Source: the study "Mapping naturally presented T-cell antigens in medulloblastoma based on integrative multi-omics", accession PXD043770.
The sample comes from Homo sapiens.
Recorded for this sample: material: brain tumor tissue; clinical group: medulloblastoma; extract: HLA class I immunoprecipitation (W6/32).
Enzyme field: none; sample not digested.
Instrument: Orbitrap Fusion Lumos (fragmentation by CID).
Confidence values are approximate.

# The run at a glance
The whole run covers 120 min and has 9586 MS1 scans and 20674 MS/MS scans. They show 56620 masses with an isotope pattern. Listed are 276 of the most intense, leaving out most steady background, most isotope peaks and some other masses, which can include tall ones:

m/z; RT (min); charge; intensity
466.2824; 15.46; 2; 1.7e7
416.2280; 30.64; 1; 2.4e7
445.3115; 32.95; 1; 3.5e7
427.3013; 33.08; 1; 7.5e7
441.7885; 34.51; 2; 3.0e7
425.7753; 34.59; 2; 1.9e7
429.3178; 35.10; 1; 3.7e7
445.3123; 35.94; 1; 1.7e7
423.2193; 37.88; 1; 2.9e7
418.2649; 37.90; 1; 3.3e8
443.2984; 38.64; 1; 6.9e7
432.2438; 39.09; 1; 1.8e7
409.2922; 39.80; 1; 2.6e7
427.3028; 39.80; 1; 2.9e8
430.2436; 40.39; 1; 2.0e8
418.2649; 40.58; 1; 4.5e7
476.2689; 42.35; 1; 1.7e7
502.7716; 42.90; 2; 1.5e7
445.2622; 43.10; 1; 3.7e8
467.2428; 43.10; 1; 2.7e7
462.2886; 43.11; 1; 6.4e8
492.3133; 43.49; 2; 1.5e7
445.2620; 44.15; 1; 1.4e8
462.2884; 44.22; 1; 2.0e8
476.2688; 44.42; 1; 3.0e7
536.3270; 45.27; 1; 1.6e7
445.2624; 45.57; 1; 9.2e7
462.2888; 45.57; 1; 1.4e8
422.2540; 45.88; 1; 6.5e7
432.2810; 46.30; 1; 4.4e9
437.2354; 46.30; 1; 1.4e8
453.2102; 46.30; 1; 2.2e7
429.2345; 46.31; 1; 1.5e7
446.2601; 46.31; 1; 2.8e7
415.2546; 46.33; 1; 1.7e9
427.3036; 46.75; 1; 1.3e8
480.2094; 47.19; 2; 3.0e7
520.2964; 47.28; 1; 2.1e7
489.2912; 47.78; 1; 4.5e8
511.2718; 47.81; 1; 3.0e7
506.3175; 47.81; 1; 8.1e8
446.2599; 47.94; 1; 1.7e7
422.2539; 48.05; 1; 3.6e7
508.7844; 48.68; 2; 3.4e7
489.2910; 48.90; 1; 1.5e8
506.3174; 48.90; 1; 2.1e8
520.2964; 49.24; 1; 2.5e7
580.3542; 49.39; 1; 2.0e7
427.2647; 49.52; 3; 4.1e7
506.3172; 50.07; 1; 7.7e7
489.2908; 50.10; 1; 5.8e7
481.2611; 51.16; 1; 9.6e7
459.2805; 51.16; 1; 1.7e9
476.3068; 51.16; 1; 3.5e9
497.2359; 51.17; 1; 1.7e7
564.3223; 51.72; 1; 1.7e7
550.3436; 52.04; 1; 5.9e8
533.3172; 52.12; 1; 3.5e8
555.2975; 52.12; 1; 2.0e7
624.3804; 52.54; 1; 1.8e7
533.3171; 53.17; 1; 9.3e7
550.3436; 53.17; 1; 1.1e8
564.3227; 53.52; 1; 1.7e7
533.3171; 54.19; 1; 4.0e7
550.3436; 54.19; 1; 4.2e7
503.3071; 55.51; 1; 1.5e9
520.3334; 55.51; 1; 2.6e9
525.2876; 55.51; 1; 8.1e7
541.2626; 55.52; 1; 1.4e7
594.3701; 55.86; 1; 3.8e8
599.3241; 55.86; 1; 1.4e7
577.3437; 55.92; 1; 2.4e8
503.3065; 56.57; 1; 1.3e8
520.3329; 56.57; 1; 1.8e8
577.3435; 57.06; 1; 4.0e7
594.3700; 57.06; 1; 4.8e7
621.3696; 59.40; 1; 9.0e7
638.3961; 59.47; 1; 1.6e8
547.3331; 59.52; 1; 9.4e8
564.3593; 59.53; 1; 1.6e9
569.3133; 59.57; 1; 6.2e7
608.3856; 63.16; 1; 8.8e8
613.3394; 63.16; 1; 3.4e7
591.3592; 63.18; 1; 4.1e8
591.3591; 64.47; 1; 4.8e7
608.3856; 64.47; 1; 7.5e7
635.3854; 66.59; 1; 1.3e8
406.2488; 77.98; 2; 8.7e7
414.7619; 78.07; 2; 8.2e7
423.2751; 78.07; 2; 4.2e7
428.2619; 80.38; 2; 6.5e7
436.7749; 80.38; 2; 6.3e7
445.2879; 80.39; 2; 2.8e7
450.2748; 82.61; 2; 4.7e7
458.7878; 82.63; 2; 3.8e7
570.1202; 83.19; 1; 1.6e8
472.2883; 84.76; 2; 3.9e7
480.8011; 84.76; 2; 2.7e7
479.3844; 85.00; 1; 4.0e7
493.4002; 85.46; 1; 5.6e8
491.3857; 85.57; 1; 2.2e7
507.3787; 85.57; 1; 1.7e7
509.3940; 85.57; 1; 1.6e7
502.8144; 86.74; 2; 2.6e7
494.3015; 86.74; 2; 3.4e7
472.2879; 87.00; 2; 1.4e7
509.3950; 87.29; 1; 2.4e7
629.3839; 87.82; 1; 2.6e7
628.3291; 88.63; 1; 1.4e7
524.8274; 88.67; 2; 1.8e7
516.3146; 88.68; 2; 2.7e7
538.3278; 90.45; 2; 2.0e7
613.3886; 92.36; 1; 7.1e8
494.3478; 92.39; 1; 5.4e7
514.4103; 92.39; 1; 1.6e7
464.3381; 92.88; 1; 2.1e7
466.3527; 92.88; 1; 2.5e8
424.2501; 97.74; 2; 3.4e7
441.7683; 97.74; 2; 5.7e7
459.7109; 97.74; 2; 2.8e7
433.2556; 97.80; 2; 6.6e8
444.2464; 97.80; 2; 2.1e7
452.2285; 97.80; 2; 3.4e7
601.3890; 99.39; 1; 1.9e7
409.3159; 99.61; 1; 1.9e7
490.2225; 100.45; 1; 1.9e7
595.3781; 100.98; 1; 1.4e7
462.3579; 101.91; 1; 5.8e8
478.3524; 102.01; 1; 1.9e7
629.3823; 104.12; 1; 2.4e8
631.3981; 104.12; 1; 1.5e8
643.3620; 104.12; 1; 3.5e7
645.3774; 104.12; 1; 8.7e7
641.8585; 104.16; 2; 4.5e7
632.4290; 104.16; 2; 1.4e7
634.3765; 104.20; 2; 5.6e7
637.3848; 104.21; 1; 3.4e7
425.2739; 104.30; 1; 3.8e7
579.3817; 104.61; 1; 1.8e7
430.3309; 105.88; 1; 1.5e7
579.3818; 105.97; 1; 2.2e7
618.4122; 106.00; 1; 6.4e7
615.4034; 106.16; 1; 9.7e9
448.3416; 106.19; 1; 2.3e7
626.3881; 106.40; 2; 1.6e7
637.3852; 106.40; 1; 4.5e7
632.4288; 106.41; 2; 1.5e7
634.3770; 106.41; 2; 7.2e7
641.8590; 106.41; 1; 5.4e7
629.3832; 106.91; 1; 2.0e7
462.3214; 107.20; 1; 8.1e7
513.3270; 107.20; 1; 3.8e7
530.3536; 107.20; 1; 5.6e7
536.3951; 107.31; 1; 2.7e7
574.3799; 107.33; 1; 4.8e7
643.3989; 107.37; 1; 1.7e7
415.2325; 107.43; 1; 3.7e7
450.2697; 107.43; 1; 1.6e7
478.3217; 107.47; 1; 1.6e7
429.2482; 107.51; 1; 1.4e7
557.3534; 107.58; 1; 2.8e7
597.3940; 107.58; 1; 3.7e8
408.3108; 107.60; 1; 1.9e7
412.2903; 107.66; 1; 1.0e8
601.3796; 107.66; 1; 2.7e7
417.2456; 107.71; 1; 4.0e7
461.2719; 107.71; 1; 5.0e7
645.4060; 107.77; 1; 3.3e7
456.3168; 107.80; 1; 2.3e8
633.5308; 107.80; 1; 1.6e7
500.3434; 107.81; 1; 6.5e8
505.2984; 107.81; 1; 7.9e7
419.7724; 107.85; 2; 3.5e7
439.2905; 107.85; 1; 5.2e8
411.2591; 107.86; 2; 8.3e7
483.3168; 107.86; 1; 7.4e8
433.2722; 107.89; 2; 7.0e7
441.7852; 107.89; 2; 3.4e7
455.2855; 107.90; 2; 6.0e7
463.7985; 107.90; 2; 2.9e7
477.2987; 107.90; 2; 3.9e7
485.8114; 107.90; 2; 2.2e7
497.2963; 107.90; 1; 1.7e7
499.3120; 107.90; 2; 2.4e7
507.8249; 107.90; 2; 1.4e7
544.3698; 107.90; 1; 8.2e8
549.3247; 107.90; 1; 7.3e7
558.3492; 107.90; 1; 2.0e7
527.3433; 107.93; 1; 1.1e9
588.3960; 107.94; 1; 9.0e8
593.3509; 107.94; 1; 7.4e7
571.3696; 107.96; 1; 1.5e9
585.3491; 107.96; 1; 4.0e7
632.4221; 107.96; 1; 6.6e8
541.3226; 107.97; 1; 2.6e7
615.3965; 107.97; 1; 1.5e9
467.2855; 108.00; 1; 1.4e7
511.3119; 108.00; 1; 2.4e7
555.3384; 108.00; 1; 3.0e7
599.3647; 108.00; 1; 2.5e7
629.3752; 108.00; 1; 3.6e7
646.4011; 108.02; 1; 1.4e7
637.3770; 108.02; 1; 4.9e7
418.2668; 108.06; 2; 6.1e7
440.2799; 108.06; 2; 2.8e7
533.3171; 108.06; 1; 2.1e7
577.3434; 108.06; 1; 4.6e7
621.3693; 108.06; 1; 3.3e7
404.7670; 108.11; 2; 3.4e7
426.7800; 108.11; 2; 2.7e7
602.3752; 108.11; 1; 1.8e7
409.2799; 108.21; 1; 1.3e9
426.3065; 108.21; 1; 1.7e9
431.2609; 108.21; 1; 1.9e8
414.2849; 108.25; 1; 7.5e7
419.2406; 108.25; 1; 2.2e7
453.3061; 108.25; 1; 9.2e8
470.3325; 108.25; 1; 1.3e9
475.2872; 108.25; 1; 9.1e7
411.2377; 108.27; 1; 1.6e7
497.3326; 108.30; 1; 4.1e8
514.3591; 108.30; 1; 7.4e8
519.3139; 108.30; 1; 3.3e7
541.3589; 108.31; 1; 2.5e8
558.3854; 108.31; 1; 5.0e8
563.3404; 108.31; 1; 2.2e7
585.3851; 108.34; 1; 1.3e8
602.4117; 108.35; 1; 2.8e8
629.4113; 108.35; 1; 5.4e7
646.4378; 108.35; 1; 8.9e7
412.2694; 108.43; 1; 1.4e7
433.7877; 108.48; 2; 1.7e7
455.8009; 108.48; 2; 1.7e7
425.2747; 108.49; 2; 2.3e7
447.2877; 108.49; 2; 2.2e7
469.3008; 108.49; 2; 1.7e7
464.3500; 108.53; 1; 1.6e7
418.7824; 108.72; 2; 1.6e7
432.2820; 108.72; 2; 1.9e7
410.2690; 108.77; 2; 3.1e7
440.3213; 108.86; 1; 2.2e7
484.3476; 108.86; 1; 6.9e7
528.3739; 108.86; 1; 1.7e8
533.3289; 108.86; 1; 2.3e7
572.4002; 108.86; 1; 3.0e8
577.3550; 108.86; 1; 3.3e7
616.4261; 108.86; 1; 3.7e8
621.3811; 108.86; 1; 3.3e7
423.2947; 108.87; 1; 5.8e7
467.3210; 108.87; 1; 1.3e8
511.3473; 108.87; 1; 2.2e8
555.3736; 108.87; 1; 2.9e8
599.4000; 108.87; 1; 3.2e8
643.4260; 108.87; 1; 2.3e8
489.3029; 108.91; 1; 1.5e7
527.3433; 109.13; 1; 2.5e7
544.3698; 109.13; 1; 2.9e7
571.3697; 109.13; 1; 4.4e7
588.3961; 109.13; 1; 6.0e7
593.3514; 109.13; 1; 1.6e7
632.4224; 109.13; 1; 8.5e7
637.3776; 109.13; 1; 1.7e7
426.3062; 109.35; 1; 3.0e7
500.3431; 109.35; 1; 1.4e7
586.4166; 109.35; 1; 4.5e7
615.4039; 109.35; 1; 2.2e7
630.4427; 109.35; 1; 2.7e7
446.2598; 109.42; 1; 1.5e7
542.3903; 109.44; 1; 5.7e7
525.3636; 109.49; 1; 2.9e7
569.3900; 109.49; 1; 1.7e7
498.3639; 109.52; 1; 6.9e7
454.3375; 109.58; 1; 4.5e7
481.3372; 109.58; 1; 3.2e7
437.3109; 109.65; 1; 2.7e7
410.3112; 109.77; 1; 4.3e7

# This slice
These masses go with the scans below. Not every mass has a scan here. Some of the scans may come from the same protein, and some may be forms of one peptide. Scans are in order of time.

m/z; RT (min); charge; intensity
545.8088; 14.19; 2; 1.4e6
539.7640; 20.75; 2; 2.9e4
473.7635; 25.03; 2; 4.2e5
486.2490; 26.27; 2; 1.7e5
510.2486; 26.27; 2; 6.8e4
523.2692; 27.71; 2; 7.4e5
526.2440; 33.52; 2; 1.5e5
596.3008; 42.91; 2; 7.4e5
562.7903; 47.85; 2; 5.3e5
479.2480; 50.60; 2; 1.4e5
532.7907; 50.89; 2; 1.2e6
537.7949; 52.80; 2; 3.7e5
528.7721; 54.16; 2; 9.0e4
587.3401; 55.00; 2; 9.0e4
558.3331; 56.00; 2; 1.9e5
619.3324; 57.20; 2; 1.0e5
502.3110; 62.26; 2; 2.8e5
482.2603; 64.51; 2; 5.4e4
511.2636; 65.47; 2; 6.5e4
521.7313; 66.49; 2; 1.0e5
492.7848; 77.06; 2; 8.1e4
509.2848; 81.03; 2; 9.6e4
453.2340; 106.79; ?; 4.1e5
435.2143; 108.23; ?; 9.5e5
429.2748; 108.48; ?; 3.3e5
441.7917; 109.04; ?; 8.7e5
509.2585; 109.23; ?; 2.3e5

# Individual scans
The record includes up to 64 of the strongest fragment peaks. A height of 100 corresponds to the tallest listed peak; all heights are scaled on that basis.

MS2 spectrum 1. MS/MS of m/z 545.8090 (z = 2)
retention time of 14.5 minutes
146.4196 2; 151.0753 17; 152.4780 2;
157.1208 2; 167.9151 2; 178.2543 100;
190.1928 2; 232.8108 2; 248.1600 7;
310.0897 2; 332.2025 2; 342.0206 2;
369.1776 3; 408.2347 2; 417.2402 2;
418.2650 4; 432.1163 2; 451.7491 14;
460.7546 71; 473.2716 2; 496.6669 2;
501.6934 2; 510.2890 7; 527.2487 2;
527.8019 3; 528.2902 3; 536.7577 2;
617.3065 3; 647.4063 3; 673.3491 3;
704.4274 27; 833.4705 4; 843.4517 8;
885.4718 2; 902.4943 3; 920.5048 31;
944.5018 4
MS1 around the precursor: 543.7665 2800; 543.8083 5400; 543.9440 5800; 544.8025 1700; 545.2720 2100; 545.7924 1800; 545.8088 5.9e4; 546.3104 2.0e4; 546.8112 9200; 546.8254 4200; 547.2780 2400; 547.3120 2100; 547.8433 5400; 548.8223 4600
Annotation: [(248.1600, "y2 +TK"), (418.2650, "y4 +AV"), (647.4063, "y6 +TK"), (704.4274, "y7 +G"), (833.4705, "y8 +E"), (417.2402, "y8++"), (920.5048, "y9 +S"), (460.7546, "y9++"), (510.2890, "y10++ +V"), (673.3491, "b7"), (843.4517, "b9 +AV"), (944.5018, "b10 +T"), (408.2347, "y8-H2O++"), (902.4943, "y9-H2O"), (451.7491, "y9-H2O++"), (369.1776, "b4-H2O"), (527.2487, "b6-H2O")]
Top candidate: AVSEGTKAVTK (0.99)
From: Histone H2B type 1-D (H2BC5, P58876) (or a close relative)

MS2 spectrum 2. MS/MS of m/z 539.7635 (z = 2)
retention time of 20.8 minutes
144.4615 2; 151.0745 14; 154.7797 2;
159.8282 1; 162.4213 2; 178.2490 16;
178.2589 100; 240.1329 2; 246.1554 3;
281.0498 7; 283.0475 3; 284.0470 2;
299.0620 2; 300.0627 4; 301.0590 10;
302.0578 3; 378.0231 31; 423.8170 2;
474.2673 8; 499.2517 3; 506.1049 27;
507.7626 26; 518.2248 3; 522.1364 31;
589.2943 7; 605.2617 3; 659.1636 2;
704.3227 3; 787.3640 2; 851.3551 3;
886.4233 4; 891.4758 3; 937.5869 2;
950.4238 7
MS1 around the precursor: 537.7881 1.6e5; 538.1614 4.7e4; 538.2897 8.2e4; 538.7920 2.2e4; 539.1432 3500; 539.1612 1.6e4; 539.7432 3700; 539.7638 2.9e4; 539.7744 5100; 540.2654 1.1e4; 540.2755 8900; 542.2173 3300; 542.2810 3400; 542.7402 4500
Annotation: [(246.1554, "y2 +RA"), (474.2673, "y4 +LD"), (589.2943, "y5 +D"), (704.3227, "y6 +D"), (851.3551, "y7 +M[Oxidation]"), (950.4238, "y8 +V"), (605.2617, "b5"), (787.3640, "y7-CH4SO"), (886.4233, "y8-CH4SO"), (507.7626, "precursor-CH4SO++")]
Top candidate: KVM[Oxidation]DDLDRA (0.90)
From: Alanine--tRNA ligase, cytoplasmic (AARS1, P49588)

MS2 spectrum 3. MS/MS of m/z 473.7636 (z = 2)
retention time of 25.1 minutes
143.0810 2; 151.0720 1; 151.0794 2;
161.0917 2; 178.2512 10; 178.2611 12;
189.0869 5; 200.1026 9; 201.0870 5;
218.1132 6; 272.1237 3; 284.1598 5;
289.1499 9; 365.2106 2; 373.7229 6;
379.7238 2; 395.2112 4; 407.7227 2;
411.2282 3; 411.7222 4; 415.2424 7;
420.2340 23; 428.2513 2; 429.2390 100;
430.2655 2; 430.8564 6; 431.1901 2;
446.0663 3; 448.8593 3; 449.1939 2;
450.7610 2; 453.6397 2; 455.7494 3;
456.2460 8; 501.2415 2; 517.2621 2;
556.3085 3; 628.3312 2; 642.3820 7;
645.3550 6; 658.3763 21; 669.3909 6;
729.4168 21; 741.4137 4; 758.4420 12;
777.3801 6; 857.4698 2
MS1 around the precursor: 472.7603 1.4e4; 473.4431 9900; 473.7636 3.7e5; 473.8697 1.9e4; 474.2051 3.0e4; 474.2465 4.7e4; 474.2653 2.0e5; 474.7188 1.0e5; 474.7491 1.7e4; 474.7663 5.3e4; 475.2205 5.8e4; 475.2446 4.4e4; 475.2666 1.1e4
Annotation: [(218.1132, "y2 +QA"), (289.1499, "y3 +A"), (517.2621, "y5 +EV"), (645.3550, "y6 +K"), (758.4420, "y7 +I"), (379.7238, "y7++"), (189.0869, "b2 +ST"), (430.2655, "b4 +IK"), (658.3763, "b6 +EV"), (729.4168, "b7 +A"), (365.2106, "b7++"), (857.4698, "b8 +Q"), (429.2390, "b8++"), (200.1026, "y2-H2O"), (201.0870, "y2-NH3"), (272.1237, "y3-NH3"), (628.3312, "y6-NH3"), (741.4137, "y7-NH3"), (284.1598, "b3-H2O"), (420.2340, "b8-H2O++"), (161.0917, "a2"), (428.2513, "int KEVA")]
Top candidate: STIKEVAQA (0.99)
From: Serine palmitoyltransferase 1 (SPTLC1, O15269)

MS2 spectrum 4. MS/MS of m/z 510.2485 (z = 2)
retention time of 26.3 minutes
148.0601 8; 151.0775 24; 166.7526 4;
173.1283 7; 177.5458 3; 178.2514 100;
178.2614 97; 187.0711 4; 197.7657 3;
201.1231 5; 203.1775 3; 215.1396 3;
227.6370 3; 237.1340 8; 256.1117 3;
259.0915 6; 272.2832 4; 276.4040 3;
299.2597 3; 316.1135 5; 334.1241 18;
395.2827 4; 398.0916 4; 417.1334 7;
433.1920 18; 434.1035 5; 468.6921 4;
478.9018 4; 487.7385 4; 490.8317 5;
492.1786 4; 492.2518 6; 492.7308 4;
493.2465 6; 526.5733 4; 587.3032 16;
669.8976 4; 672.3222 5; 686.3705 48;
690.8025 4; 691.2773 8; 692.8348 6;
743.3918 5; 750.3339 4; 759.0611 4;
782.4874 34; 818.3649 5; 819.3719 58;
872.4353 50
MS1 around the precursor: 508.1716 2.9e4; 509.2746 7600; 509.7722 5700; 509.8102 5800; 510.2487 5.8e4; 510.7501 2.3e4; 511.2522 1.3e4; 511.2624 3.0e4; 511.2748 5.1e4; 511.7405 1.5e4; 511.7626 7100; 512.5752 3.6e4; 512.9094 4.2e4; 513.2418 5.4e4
Annotation: [(148.0601, "y1 +E"), (334.1241, "y3 +GE"), (433.1920, "y4 +V"), (691.2773, "y6 +EE"), (819.3719, "y7 +K"), (201.1231, "b2 +SL"), (587.3032, "b5 +KEE"), (686.3705, "b6 +V"), (743.3918, "b7 +G"), (872.4353, "b8 +E"), (259.0915, "y2-H2O"), (316.1135, "y3-H2O"), (173.1283, "a2")]
Top candidate: SLKEEVGEE (0.99)
From: Myosin-9 (MYH9, P35579)

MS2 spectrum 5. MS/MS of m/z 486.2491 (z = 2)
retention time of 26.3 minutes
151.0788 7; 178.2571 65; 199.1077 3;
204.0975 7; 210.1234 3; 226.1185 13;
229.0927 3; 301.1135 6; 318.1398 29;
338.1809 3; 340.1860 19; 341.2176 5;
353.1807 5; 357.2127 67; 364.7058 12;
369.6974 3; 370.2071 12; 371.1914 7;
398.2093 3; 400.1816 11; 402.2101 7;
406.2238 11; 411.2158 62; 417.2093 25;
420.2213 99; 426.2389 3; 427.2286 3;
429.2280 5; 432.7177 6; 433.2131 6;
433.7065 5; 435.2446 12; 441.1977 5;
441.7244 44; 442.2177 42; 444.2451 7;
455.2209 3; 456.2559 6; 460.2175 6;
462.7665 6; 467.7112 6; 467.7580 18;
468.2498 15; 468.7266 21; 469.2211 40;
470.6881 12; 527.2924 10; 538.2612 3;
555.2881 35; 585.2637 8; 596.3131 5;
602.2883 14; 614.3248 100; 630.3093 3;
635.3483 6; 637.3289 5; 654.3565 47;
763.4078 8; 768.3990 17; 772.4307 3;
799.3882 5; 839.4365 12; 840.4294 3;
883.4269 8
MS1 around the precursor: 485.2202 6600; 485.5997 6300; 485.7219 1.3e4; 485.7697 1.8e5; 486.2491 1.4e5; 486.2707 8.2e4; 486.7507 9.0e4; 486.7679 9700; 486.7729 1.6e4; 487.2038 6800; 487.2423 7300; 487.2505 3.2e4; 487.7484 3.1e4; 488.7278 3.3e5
Annotation: [(204.0975, "y2 +NA"), (318.1398, "y3 +N"), (417.2093, "y4 +V"), (602.2883, "y6 +GQ"), (370.2071, "b3 +QQI"), (427.2286, "b4 +G"), (555.2881, "b5 +Q"), (654.3565, "b6 +V"), (768.3990, "b7 +N"), (301.1135, "y3-NH3"), (400.1816, "y4-NH3"), (585.2637, "y6-NH3"), (353.1807, "b3-NH3"), (538.2612, "b5-NH3"), (637.3289, "b6-NH3"), (527.2924, "a5")]
Top candidate: QQIGQVNNA (0.99)
From: Glutamine and serine-rich protein 1 (QSER1, Q2KHR3)

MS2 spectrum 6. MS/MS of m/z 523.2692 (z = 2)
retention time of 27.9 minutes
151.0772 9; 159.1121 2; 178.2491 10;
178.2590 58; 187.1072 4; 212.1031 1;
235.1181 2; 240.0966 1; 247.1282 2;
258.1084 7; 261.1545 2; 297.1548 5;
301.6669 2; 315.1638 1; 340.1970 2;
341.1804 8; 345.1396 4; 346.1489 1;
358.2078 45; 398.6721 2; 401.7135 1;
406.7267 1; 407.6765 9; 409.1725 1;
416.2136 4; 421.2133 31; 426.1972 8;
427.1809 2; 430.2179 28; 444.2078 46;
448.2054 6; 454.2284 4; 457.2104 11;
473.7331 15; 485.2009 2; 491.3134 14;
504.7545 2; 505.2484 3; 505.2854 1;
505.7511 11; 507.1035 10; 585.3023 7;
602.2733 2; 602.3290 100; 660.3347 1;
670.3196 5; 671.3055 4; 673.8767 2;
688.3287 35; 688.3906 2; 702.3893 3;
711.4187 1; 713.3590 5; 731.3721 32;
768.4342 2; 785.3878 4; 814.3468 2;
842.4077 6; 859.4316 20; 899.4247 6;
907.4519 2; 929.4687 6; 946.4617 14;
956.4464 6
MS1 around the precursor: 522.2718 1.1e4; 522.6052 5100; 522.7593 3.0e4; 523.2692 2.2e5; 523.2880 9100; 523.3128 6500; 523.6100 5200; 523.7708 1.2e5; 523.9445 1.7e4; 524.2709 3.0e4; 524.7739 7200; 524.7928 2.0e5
Annotation: [(261.1545, "y2 +NK"), (358.2078, "y3 +P"), (602.3290, "y5 +PF"), (301.6669, "y5++"), (731.3721, "y6 +E"), (859.4316, "y7 +Q"), (430.2179, "y7++"), (946.4617, "y8 +S"), (473.7331, "y8++"), (187.1072, "b2 +VS"), (315.1638, "b3 +Q"), (444.2078, "b4 +E"), (688.3287, "b6 +PF"), (785.3878, "b7 +P"), (899.4247, "b8 +N"), (340.1970, "y3-H2O"), (341.1804, "y3-NH3"), (585.3023, "y5-NH3"), (713.3590, "y6-H2O"), (842.4077, "y7-NH3"), (421.2133, "y7-H2O++"), (297.1548, "b3-H2O"), (426.1972, "b4-H2O"), (427.1809, "b4-NH3"), (670.3196, "b6-H2O"), (671.3055, "b6-NH3"), (159.1121, "a2"), (416.2136, "a4"), (660.3347, "a6"), (212.1031, "int PN"), (240.0966, "int QE-H2O"), (258.1084, "int QE"), (345.1396, "int SQE")]
Top candidate: VSQEPFPNK (0.99)
From: Neuronal regeneration-related protein (NREP, Q16612)

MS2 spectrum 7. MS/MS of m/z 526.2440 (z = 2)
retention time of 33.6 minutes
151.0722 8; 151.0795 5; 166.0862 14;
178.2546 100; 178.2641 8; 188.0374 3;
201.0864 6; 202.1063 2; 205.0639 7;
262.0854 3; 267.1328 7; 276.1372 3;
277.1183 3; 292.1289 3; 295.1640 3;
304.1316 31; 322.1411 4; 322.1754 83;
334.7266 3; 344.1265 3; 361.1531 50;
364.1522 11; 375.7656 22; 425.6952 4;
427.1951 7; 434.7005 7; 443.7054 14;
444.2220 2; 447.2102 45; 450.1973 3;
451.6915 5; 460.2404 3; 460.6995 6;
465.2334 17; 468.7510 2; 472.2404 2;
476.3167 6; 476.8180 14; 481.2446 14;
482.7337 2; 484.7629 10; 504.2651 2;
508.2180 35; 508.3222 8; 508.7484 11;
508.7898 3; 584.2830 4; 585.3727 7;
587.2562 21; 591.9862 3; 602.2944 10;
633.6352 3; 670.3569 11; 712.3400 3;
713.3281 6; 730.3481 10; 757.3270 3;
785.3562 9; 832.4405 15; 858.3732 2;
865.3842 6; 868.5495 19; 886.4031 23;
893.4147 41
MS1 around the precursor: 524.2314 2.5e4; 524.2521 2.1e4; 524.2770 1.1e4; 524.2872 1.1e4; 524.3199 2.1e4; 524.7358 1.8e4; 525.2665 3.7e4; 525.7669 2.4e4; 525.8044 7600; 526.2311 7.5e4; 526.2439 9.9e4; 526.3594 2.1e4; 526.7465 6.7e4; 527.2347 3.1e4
Annotation: [(166.0862, "y1 +F"), (267.1328, "y2 +T"), (465.2334, "y4 +PT"), (602.2944, "y5 +H"), (730.3481, "y6 +Q"), (893.4147, "y7 +Y"), (447.2102, "y7++"), (482.7337, "y8++ +A"), (322.1411, "b3 +SAY"), (450.1973, "b4 +Q"), (587.2562, "b5 +H"), (785.3562, "b7 +PT"), (886.4031, "b8 +T"), (443.7054, "b8++"), (584.2830, "y5-H2O"), (712.3400, "y6-H2O"), (713.3281, "y6-NH3"), (304.1316, "b3-H2O"), (434.7005, "b8-H2O++")]
Top candidate: SAYQHPTTF (0.99)
From: Glutamine and serine-rich protein 1 (QSER1, Q2KHR3)

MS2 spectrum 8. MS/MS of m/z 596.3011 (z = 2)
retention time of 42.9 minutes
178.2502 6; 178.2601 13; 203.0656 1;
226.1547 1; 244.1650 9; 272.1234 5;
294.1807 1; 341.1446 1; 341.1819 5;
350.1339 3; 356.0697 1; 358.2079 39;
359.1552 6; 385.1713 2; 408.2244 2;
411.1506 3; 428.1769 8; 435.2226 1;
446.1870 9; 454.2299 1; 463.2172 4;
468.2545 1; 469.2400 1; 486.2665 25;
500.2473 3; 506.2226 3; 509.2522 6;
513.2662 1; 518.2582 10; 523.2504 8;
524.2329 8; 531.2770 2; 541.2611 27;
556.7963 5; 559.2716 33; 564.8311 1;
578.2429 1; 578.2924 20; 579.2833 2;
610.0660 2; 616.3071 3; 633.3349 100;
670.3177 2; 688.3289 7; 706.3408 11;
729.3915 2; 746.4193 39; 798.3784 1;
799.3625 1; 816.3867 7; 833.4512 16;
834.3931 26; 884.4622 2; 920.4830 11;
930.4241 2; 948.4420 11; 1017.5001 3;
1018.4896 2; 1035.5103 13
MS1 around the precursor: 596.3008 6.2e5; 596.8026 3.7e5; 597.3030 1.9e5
Annotation: [(244.1650, "y2 +PK"), (358.2079, "y3 +N"), (486.2665, "y4 +Q"), (633.3349, "y5 +F"), (746.4193, "y6 +I"), (833.4512, "y7 +S"), (920.4830, "y8 +S"), (1035.5103, "y9 +D"), (518.2582, "y9++"), (272.1234, "b3 +GVD"), (359.1552, "b4 +S"), (446.1870, "b5 +S"), (559.2716, "b6 +I"), (706.3408, "b7 +F"), (834.3931, "b8 +Q"), (948.4420, "b9 +N"), (226.1547, "y2-H2O"), (341.1819, "y3-NH3"), (468.2545, "y4-H2O"), (469.2400, "y4-NH3"), (616.3071, "y5-NH3"), (729.3915, "y6-NH3"), (408.2244, "y7-H2O++"), (1017.5001, "y9-H2O"), (1018.4896, "y9-NH3"), (509.2522, "y9-H2O++"), (341.1446, "b4-H2O"), (428.1769, "b5-H2O"), (541.2611, "b6-H2O"), (688.3289, "b7-H2O"), (816.3867, "b8-H2O"), (930.4241, "b9-H2O"), (531.2770, "a6"), (203.0656, "int DS"), (435.2226, "int SSIF")]
Top candidate: GVDSSIFQNPK (0.99)
From: Activating signal cointegrator 1 complex subunit 1 (ASCC1, Q8N9N2)

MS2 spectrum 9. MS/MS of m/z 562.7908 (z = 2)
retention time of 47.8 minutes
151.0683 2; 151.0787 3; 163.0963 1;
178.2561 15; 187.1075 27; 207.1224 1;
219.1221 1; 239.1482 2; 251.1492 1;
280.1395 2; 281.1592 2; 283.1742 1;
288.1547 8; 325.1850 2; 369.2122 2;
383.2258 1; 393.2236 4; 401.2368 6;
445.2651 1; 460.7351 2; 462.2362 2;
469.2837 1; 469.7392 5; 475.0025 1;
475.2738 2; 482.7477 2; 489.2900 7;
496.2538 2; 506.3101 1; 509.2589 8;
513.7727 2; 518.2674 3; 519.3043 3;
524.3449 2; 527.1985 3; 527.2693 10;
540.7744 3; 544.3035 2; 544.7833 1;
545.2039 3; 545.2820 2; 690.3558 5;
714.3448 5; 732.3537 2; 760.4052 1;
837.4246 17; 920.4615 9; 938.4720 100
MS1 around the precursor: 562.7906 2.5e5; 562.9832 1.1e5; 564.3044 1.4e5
Annotation: [(187.1075, "y2 +PA"), (288.1547, "y3 +T"), (732.3537, "y7"), (527.2693, "y10++ +AHL"), (280.1395, "b3 +AAH"), (393.2236, "b4 +L"), (281.1592, "b6++ +PA"), (690.3558, "b7 +E"), (837.4246, "b8 +F"), (938.4720, "b9 +T"), (469.7392, "b9++"), (518.2674, "b10++ +P"), (714.3448, "y7-H2O"), (482.7477, "y9-H2O++"), (920.4615, "b9-H2O"), (460.7351, "b9-H2O++"), (509.2589, "b10-H2O++"), (251.1492, "int HL")]
Top candidate: AAHLPAEFTPA (0.99)
From: Hemoglobin subunit alpha (HBA1, P69905) (or a close relative)

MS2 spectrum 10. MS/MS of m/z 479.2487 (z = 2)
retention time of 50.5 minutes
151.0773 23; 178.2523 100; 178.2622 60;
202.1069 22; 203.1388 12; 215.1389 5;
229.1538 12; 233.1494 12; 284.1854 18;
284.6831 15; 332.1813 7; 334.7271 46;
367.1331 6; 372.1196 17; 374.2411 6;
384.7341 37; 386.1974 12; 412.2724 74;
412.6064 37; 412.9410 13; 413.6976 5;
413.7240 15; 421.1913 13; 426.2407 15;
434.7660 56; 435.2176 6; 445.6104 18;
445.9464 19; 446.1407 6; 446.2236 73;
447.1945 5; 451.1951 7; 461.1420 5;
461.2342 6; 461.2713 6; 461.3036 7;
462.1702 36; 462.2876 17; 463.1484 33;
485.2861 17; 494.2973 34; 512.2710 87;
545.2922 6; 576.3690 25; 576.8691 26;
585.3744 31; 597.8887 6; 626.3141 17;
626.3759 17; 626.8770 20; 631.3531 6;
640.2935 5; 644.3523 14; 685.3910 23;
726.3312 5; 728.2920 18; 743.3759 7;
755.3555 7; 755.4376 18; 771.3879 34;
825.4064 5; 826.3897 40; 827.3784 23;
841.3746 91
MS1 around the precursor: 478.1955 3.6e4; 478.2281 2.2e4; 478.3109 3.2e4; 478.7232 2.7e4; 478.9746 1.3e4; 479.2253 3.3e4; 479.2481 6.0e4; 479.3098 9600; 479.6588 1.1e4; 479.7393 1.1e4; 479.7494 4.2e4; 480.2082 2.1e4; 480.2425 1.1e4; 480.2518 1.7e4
Annotation: [(203.1388, "y2 +AI"), (332.1813, "y3 +E"), (446.2236, "y4 +N"), (545.2922, "y5 +V"), (771.3879, "y7 +PE"), (512.2710, "b5"), (626.3141, "b6 +N"), (755.3555, "b7 +E"), (826.3897, "b8 +A")]
Top candidate: SVPEVNEAI (0.99)
From: Ral GTPase-activating protein subunit alpha-2 (RALGAPA2, Q2PPJ7)

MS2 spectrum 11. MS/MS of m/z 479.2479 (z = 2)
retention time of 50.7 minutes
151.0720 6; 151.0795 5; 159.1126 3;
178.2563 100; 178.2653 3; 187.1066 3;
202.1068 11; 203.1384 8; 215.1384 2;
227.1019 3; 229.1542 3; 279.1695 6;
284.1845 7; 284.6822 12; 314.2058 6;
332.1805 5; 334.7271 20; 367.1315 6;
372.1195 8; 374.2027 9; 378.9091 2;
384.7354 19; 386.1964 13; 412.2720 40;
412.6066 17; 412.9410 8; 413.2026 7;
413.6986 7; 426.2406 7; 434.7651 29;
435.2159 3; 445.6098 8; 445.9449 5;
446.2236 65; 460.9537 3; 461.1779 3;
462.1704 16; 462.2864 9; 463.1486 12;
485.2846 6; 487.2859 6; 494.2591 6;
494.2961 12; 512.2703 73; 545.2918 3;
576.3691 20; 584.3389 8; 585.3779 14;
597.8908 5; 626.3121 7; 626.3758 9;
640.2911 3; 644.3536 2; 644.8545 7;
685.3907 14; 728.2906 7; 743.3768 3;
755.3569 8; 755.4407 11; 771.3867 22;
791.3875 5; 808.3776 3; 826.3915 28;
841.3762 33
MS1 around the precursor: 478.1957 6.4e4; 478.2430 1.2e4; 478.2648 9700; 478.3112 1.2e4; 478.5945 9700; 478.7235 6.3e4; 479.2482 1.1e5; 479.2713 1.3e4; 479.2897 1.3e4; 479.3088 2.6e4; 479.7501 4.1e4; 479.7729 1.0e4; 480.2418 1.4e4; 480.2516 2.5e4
The same precursor as scan 10 and at about the same time. The peaks in common include scan 10's b6, b7, b8, y2, y3, y4, y5 and y7.
Annotation: [(203.1384, "y2 +AI"), (332.1805, "y3 +E"), (446.2236, "y4 +N"), (545.2918, "y5 +V"), (771.3867, "y7 +PE"), (187.1066, "b2 +SV"), (413.2026, "b4 +PE"), (512.2703, "b5 +V"), (626.3121, "b6 +N"), (755.3569, "b7 +E"), (826.3915, "b8 +A"), (494.2591, "b5-H2O"), (808.3776, "b8-H2O"), (159.1126, "a2"), (640.2911, "int PEVNEA")]
Top candidate: SVPEVNEAI (0.99)
From: Ral GTPase-activating protein subunit alpha-2 (RALGAPA2, Q2PPJ7)

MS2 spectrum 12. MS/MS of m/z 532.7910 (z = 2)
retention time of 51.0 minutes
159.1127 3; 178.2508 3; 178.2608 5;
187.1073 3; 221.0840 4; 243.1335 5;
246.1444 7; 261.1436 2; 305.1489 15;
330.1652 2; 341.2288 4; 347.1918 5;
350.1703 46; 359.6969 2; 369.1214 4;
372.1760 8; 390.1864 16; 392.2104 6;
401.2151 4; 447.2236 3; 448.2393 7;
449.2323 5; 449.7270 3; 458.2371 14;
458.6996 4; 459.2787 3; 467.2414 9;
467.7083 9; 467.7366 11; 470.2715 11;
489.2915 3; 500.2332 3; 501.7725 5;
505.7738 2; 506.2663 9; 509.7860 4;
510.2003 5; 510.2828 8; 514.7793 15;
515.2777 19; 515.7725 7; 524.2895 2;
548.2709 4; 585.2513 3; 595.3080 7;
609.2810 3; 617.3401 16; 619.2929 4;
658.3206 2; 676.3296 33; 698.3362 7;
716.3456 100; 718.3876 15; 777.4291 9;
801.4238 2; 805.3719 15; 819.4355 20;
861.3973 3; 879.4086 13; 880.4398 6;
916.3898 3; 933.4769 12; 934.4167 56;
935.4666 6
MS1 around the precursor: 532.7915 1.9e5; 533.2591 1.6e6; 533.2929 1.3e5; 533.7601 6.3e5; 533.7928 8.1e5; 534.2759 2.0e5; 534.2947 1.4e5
Annotation: [(246.1444, "y2 +NL"), (347.1918, "y3 +T"), (448.2393, "y4 +T"), (595.3080, "y5 +F"), (341.2288, "b3 +RIA"), (470.2715, "b4 +E"), (617.3401, "b5 +F"), (718.3876, "b6 +T"), (359.6969, "b6++"), (819.4355, "b7 +T"), (933.4769, "b8 +N"), (467.2414, "b8++"), (330.1652, "y3-NH3"), (801.4238, "b7-H2O"), (401.2151, "b7-H2O++"), (458.2371, "b8-H2O++")]
Top candidate: RIAEFTTNL (0.99)
From: Myosin-9 (MYH9, P35579)
Probably co-isolated: SVYPTQEEL, 2+, precursor 533.26. Ions: b2 187.1073, y2 261.1436, b3 350.1703, y3 390.1864, b4 447.2236, b5 548.2709, y5 619.2929, b6 676.3296, y6 716.3456, b7 805.3719, y7 879.4086, b8 934.4167

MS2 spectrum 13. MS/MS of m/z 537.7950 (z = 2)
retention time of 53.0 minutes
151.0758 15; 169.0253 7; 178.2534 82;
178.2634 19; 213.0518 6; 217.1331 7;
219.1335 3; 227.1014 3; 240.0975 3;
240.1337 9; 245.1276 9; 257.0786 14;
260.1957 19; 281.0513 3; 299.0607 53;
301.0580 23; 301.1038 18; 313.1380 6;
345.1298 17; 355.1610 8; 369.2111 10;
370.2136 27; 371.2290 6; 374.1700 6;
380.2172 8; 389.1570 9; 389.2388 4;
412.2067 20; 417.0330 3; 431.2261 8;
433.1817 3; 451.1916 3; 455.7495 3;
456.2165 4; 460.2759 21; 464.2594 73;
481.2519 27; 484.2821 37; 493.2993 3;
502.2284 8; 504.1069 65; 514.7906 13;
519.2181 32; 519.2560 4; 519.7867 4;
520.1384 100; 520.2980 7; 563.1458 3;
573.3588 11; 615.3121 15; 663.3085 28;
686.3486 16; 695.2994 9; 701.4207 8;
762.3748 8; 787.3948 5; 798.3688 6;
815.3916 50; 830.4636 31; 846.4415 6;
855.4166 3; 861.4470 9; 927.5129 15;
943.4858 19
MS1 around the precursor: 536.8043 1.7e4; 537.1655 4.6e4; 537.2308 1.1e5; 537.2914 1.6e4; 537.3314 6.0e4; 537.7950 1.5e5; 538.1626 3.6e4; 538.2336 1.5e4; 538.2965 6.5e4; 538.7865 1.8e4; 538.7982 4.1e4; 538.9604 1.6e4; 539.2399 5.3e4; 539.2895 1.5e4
Annotation: [(260.1957, "y2 +KL"), (389.2388, "y3 +E"), (460.2759, "y4 +A"), (573.3588, "y5 +I"), (701.4207, "y6 +Q"), (830.4636, "y7 +E"), (927.5129, "y8 +P"), (464.2594, "y8++"), (245.1276, "b2 +FP"), (374.1700, "b3 +E"), (502.2284, "b4 +Q"), (615.3121, "b5 +I"), (686.3486, "b6 +A"), (815.3916, "b7 +E"), (943.4858, "b8 +K"), (371.2290, "y3-H2O"), (455.7495, "y8-NH3++"), (798.3688, "b7-NH3"), (217.1331, "a2"), (787.3948, "a7"), (355.1610, "int PEQ")]
Top candidate: FPEQIAEKL (0.99)
From: Leucine-rich repeat-containing protein 42 (LRRC42, Q9Y546)

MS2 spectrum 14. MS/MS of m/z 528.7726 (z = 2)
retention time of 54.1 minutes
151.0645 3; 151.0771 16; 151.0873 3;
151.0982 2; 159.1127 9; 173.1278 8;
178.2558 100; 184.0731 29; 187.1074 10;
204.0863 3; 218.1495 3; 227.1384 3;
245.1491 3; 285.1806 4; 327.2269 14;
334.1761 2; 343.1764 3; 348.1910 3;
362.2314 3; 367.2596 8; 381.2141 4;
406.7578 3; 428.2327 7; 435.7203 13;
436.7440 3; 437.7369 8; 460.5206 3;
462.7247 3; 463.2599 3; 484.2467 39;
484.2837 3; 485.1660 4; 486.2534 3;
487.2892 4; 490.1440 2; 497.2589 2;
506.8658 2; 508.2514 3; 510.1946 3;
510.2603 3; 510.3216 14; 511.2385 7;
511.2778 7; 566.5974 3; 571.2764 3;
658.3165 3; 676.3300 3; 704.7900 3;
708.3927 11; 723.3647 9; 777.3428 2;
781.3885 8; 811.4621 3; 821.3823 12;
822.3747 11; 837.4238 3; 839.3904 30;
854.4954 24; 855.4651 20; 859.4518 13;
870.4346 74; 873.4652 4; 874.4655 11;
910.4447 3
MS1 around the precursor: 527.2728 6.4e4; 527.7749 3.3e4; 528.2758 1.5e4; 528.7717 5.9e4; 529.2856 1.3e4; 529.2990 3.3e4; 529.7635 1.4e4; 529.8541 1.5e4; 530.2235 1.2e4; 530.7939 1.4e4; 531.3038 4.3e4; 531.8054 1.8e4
Annotation: [(218.1495, "y2 +KA"), (381.2141, "y3 +Y"), (723.3647, "y6 +NDL"), (870.4346, "y7 +F"), (435.7203, "y7++"), (187.1074, "b2 +SV"), (334.1761, "b3 +F"), (676.3300, "b6 +NDL"), (839.3904, "b7 +Y"), (484.2467, "b8++ +K"), (658.3165, "b6-H2O"), (821.3823, "b7-H2O"), (159.1127, "a2")]
Top candidate: SVFNDLYKA (0.99)
From: Protein ECT2 (ECT2, Q9H8V3)

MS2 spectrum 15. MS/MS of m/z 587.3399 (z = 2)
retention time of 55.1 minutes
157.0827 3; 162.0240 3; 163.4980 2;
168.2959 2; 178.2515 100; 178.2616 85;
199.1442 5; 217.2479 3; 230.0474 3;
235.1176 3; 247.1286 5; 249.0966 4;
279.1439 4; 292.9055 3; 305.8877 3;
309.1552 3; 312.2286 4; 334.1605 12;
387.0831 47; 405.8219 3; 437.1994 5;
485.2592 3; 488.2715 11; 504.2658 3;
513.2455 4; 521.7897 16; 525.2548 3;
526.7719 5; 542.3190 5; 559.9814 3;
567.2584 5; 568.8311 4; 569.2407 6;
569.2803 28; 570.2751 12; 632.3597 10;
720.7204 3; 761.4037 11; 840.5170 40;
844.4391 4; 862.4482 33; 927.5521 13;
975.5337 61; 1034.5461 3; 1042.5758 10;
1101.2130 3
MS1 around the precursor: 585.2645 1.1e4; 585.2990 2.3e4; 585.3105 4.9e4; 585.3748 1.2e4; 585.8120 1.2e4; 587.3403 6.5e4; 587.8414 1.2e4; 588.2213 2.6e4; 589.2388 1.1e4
Annotation: [(247.1286, "y2 +DL"), (334.1605, "y3 +S"), (504.2658, "y5 +GI"), (632.3597, "y6 +K"), (761.4037, "y7 +E"), (862.4482, "y8 +T"), (975.5337, "y9 +I"), (488.2715, "y9++"), (199.1442, "b2 +VV"), (312.2286, "b3 +I"), (542.3190, "b5 +TE"), (840.5170, "b8 +KGI"), (927.5521, "b9 +S"), (1042.5758, "b10 +D"), (521.7897, "b10++"), (844.4391, "y8-H2O")]
Top candidate: VVITEKGISDL (0.99)
From: T-complex protein 1 subunit gamma (CCT3, P49368)

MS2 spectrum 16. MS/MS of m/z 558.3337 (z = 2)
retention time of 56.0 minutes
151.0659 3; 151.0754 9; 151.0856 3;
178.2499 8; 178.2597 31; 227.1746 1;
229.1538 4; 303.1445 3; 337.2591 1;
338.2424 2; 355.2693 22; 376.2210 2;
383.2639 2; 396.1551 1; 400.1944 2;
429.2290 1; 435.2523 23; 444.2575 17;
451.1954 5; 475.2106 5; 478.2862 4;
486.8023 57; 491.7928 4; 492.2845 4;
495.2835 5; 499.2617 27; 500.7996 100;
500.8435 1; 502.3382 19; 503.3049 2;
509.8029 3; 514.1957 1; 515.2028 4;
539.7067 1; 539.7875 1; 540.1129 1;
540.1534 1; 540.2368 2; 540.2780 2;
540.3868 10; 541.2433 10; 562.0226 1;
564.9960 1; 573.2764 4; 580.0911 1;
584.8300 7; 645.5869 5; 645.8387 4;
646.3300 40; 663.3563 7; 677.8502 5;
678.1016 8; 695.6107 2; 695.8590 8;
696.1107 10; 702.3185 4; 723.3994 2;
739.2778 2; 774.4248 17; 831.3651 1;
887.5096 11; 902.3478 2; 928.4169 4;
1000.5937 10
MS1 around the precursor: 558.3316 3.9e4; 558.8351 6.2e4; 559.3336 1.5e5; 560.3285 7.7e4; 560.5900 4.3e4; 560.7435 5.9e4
Annotation: [(229.1538, "y2 +LP"), (400.1944, "b3 +REN"), (499.2617, "b4 +V"), (646.3300, "b5 +F"), (774.4248, "b6 +K"), (887.5096, "b7 +L"), (444.2575, "b7++"), (1000.5937, "b8 +L"), (500.7996, "b8++"), (435.2523, "b7-H2O++"), (491.7928, "b8-H2O++"), (492.2845, "b8-NH3++"), (227.1746, "int LL"), (355.2693, "int KLL"), (502.3382, "int FKLL")]
Top candidate: RENVFKLLP (0.99)
From: Acidic leucine-rich nuclear phosphoprotein 32 family member A (ANP32A, P39687)

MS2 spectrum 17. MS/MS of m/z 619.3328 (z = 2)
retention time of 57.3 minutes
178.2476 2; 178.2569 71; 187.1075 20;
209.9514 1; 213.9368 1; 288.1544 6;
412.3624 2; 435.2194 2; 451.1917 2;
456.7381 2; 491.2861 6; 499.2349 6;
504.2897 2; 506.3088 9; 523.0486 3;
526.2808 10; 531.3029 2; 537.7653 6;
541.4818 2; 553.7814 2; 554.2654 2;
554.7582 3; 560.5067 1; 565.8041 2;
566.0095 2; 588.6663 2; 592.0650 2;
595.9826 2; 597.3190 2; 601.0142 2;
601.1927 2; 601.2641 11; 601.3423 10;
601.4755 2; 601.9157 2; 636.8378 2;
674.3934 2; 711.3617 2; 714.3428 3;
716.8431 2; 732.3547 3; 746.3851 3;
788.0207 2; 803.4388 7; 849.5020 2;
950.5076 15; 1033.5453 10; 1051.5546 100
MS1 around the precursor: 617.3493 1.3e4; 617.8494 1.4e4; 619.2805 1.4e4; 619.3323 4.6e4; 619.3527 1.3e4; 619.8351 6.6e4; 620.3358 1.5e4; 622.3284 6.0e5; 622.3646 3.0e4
Compared with scan 9, this peptide measures about 113.08 Da heavier. Recurring here: that scan's y2, y3 and y7. Shifted by that mass, divided by the ion's charge: scan 9's b4 to 506.3088 (b5 here), b7 to 803.4388 (b8 here), b8 to 950.5076 (b9 here), b9 to 1051.5546 (b10 here), b9++ to 526.2808 (b10++ here).
Annotation: [(187.1075, "y2 +PA"), (288.1544, "y3 +T"), (435.2194, "y4 +F"), (732.3547, "y7 +PAE"), (506.3088, "b5"), (674.3934, "b7 +PA"), (803.4388, "b8 +E"), (950.5076, "b9 +F"), (1051.5546, "b10 +T"), (526.2808, "b10++"), (714.3428, "y7-H2O"), (553.7814, "y11-H2O++"), (1033.5453, "b10-H2O"), (565.8041, "b11-H2O++")]
Top candidate: LAAHLPAEFTPA (0.90)
From: Hemoglobin subunit alpha (HBA1, P69905) (or a close relative)

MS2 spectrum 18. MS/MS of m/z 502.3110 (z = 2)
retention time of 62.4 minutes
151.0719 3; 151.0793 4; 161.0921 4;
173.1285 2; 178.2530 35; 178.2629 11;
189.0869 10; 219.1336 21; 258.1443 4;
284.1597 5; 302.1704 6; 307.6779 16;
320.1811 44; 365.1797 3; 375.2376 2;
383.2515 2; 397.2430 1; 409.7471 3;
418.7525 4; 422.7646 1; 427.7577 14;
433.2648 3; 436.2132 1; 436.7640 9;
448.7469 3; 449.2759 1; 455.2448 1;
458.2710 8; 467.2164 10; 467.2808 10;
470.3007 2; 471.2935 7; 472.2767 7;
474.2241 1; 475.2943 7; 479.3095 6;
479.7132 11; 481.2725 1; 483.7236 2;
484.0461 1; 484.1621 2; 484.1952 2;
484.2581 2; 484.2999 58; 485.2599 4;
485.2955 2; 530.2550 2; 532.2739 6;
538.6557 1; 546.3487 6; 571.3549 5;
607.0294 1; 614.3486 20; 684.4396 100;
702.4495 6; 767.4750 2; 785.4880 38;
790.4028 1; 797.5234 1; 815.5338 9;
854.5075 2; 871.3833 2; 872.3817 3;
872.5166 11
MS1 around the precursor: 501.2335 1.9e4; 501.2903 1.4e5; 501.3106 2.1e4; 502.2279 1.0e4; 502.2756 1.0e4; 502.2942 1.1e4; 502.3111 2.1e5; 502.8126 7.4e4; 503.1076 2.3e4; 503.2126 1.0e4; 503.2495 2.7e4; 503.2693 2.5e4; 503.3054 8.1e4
Annotation: [(219.1336, "y2 +SL"), (320.1811, "y3 +T"), (433.2648, "y4 +L"), (546.3487, "y5 +L"), (702.4495, "y6 +R"), (815.5338, "y7 +I"), (189.0869, "b2 +ST"), (302.1704, "b3 +I"), (458.2710, "b4 +R"), (571.3549, "b5 +L"), (684.4396, "b6 +L"), (785.4880, "b7 +T"), (872.5166, "b8 +S"), (436.7640, "b8++"), (797.5234, "y7-H2O"), (284.1597, "b3-H2O"), (767.4750, "b7-H2O"), (854.5075, "b8-H2O"), (427.7577, "b8-H2O++"), (161.0921, "a2")]
Top candidate: STIRLLTSL (0.99)
From: T-complex protein 1 subunit gamma (CCT3, P49368)

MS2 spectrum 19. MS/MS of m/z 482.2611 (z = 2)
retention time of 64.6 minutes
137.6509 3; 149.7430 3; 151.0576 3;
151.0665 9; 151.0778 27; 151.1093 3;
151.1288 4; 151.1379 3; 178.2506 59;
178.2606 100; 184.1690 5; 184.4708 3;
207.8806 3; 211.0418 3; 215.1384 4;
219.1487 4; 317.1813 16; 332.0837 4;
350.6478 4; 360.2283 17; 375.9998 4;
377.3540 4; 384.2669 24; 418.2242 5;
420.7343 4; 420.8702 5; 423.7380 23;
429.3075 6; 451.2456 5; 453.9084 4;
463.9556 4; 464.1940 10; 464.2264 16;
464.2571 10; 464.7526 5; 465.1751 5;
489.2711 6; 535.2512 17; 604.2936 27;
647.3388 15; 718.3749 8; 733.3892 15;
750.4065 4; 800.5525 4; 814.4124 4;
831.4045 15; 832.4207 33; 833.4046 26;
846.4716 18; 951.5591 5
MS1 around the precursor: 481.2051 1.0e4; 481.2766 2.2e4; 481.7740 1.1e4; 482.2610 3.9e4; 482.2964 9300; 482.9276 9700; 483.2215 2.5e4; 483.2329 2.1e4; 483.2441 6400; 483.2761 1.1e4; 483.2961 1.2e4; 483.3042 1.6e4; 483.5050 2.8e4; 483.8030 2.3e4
Annotation: [(317.1813, "y3 +ANL"), (418.2242, "y4 +T"), (604.2936, "y6 +EG"), (360.2283, "b3 +FVI"), (489.2711, "b4 +E"), (647.3388, "b6 +GT"), (718.3749, "b7 +A"), (832.4207, "b8 +N"), (814.4124, "b8-H2O"), (219.1487, "a2")]
Top candidate: FVIEGTANL (0.99)
From: Mediator of RNA polymerase II transcription subunit 25 (MED25, Q71SY5)

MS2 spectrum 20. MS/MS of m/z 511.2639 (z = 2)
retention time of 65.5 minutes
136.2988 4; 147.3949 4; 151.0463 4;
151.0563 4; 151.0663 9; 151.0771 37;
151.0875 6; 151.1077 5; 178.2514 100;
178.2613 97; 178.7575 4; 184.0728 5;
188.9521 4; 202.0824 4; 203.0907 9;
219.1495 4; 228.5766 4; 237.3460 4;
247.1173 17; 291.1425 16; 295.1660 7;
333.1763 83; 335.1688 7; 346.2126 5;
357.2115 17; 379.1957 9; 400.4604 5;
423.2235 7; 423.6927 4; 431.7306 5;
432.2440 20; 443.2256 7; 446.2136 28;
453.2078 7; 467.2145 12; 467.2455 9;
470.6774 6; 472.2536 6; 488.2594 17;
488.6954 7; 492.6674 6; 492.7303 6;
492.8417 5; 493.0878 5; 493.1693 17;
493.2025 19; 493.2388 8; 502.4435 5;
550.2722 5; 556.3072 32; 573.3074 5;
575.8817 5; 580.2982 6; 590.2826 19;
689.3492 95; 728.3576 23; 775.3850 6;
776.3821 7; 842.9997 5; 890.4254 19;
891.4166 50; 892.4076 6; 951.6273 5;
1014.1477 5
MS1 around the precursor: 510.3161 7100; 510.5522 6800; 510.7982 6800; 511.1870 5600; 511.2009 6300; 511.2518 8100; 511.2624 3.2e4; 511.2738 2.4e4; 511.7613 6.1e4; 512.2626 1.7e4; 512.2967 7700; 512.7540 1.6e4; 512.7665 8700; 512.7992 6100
Annotation: [(333.1763, "y3 +SNI"), (432.2440, "y4 +V"), (775.3850, "y7 +VDE"), (346.2126, "b3 +FVV"), (590.2826, "b5 +DE"), (689.3492, "b6 +V"), (776.3821, "b7 +S"), (890.4254, "b8 +N"), (443.2256, "b4-H2O"), (219.1495, "a2")]
Top candidate: FVVDEVSNI (0.99)
From: Dynein light chain Tctex-type 1 (DYNLT1, P63172)

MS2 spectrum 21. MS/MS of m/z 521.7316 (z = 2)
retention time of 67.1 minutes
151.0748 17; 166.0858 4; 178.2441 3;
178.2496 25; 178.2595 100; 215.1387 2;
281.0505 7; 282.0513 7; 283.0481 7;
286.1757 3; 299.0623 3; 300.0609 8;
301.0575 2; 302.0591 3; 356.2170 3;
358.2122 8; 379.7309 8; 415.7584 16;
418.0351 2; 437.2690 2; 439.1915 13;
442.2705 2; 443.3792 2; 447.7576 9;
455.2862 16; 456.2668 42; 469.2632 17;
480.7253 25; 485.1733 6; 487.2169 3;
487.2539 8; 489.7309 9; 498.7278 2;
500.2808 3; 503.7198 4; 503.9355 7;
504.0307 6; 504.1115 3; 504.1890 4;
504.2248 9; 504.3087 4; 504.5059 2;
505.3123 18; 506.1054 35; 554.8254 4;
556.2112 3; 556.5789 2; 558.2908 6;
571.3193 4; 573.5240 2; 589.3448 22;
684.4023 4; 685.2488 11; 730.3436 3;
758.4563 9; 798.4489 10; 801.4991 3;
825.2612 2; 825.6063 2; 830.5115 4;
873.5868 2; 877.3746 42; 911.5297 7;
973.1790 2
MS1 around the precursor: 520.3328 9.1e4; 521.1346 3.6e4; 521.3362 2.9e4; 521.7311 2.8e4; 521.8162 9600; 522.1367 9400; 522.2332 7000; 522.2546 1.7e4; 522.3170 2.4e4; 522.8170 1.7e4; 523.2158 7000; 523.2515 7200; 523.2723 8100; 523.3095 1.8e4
Annotation: [(166.0858, "y1 +F"), (485.1733, "y4 +GDM[Oxidation]"), (556.2112, "y5 +A"), (685.2488, "y6 +E"), (358.2122, "b3 +FPI"), (487.2539, "b4 +E"), (558.2908, "b5 +A"), (730.3436, "b7 +GD"), (877.3746, "b8 +M[Oxidation]"), (489.7309, "precursor-CH4SO++")]
Top candidate: FPIEAGDM[Oxidation]F (0.90)
From: PDZ and LIM domain protein 5 (PDLIM5, Q96HC4)

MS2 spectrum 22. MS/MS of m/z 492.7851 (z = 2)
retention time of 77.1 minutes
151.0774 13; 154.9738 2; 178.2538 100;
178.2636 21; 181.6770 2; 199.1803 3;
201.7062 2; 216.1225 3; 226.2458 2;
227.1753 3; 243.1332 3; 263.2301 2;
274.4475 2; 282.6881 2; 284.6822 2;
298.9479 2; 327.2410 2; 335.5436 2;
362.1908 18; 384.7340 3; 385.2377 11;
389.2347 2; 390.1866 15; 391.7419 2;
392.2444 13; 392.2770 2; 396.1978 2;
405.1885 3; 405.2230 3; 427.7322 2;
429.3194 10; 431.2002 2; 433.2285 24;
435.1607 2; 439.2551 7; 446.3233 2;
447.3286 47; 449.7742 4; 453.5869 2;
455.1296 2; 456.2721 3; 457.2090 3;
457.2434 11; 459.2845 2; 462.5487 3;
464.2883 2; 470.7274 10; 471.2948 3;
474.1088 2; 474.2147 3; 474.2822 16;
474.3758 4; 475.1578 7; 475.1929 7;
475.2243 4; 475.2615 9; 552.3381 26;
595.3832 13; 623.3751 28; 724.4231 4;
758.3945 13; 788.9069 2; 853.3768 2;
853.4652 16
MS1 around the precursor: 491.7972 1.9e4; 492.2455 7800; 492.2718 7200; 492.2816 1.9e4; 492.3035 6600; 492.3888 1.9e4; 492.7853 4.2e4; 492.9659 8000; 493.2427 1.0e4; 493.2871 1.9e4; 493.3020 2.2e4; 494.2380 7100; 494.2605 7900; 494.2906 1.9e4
Annotation: [(362.1908, "y3 +TEL"), (433.2285, "y4 +A"), (758.3945, "y7 +PDI"), (227.1753, "b2 +LI"), (439.2551, "b4 +PD"), (552.3381, "b5 +I"), (623.3751, "b6 +A"), (724.4231, "b7 +T"), (853.4652, "b8 +E"), (243.1332, "y2-H2O"), (199.1803, "a2"), (595.3832, "a6")]
Top candidate: LIPDIATEL (0.99)
From: DNA helicase MCM8 (MCM8, Q9UJA3)

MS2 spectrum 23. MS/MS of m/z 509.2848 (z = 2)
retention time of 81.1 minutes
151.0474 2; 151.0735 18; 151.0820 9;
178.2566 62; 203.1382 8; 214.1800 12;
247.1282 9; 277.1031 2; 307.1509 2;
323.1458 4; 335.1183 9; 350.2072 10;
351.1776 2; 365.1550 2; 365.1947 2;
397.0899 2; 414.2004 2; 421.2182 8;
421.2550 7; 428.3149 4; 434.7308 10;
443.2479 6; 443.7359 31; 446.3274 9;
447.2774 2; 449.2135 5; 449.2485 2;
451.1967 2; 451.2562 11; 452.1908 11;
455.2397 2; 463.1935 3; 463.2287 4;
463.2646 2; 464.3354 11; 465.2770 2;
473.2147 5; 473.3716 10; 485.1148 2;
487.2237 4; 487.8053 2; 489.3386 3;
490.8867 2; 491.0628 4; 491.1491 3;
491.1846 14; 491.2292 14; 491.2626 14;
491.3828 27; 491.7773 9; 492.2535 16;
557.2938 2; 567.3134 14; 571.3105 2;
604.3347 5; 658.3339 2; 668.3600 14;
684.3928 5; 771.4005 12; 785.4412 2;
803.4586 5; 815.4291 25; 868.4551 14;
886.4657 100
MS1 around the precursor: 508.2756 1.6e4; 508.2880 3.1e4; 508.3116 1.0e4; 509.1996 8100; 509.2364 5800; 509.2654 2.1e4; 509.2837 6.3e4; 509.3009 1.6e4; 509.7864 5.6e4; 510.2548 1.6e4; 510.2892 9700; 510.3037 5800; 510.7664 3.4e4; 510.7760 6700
Annotation: [(203.1382, "y2 +AL"), (350.2072, "y3 +F"), (451.2562, "y4 +T"), (567.3134, "b5"), (668.3600, "b6 +T"), (815.4291, "b7 +F"), (886.4657, "b8 +A"), (868.4551, "b8-H2O")]
Top candidate: EPVQLTFAL (0.99)
From: Proliferating cell nuclear antigen (PCNA, P12004)

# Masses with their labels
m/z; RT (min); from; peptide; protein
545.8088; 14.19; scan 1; AVSEGTKAVTK; H2BC5 (or a close relative)
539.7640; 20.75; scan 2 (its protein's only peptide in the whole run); KVM[Oxidation]DDLDRA; AARS1 (rests on one peptide)
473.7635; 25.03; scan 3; STIKEVAQA; SPTLC1
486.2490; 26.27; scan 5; QQIGQVNNA; QSER1
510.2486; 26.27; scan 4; SLKEEVGEE; MYH9
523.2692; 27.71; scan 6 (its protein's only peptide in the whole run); VSQEPFPNK; NREP (rests on one peptide)
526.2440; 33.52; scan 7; SAYQHPTTF; QSER1
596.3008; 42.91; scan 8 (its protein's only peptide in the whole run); GVDSSIFQNPK; ASCC1 (rests on one peptide)
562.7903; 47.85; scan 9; AAHLPAEFTPA; HBA1 (or a close relative)
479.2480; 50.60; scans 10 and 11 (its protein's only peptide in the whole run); SVPEVNEAI; RALGAPA2 (rests on one peptide)
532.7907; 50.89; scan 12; RIAEFTTNL; MYH9
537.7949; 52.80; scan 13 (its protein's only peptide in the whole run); FPEQIAEKL; LRRC42 (rests on one peptide)
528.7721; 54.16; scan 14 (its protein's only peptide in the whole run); SVFNDLYKA; ECT2 (rests on one peptide)
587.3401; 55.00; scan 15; VVITEKGISDL; CCT3
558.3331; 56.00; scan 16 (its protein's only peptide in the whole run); RENVFKLLP; ANP32A (rests on one peptide)
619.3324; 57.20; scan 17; LAAHLPAEFTPA; HBA1 (or a close relative)
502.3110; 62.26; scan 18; STIRLLTSL; CCT3
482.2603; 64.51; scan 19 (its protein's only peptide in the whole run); FVIEGTANL; MED25 (rests on one peptide)
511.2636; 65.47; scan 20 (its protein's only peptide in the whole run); FVVDEVSNI; DYNLT1 (rests on one peptide)
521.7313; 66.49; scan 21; FPIEAGDM[Oxidation]F; PDLIM5
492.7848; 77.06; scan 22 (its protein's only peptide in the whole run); LIPDIATEL; MCM8 (rests on one peptide)
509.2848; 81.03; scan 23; EPVQLTFAL; PCNA
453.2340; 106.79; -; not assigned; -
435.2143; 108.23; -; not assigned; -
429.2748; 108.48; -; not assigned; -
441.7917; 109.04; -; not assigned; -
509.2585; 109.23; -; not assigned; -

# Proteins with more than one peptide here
- Scans 4 and 12: 2 peptides of Myosin-9 (MYH9, P35579). These scans cover residues 45-53 and 1000-1008 of its 1960 residues.
- Scans 5 and 7: 2 peptides of Glutamine and serine-rich protein 1 (QSER1, Q2KHR3). These scans cover residues 59-67 and 644-652 of its 1735 residues.
- Scans 9 and 17: 2 peptides of Hemoglobin subunit alpha (HBA1, P69905). These scans cover residues 110-121 of its 142 residues.
- Scans 15 and 18: 2 peptides of T-complex protein 1 subunit gamma (CCT3, P49368). These scans cover residues 289-299 and 458-466 of its 545 residues.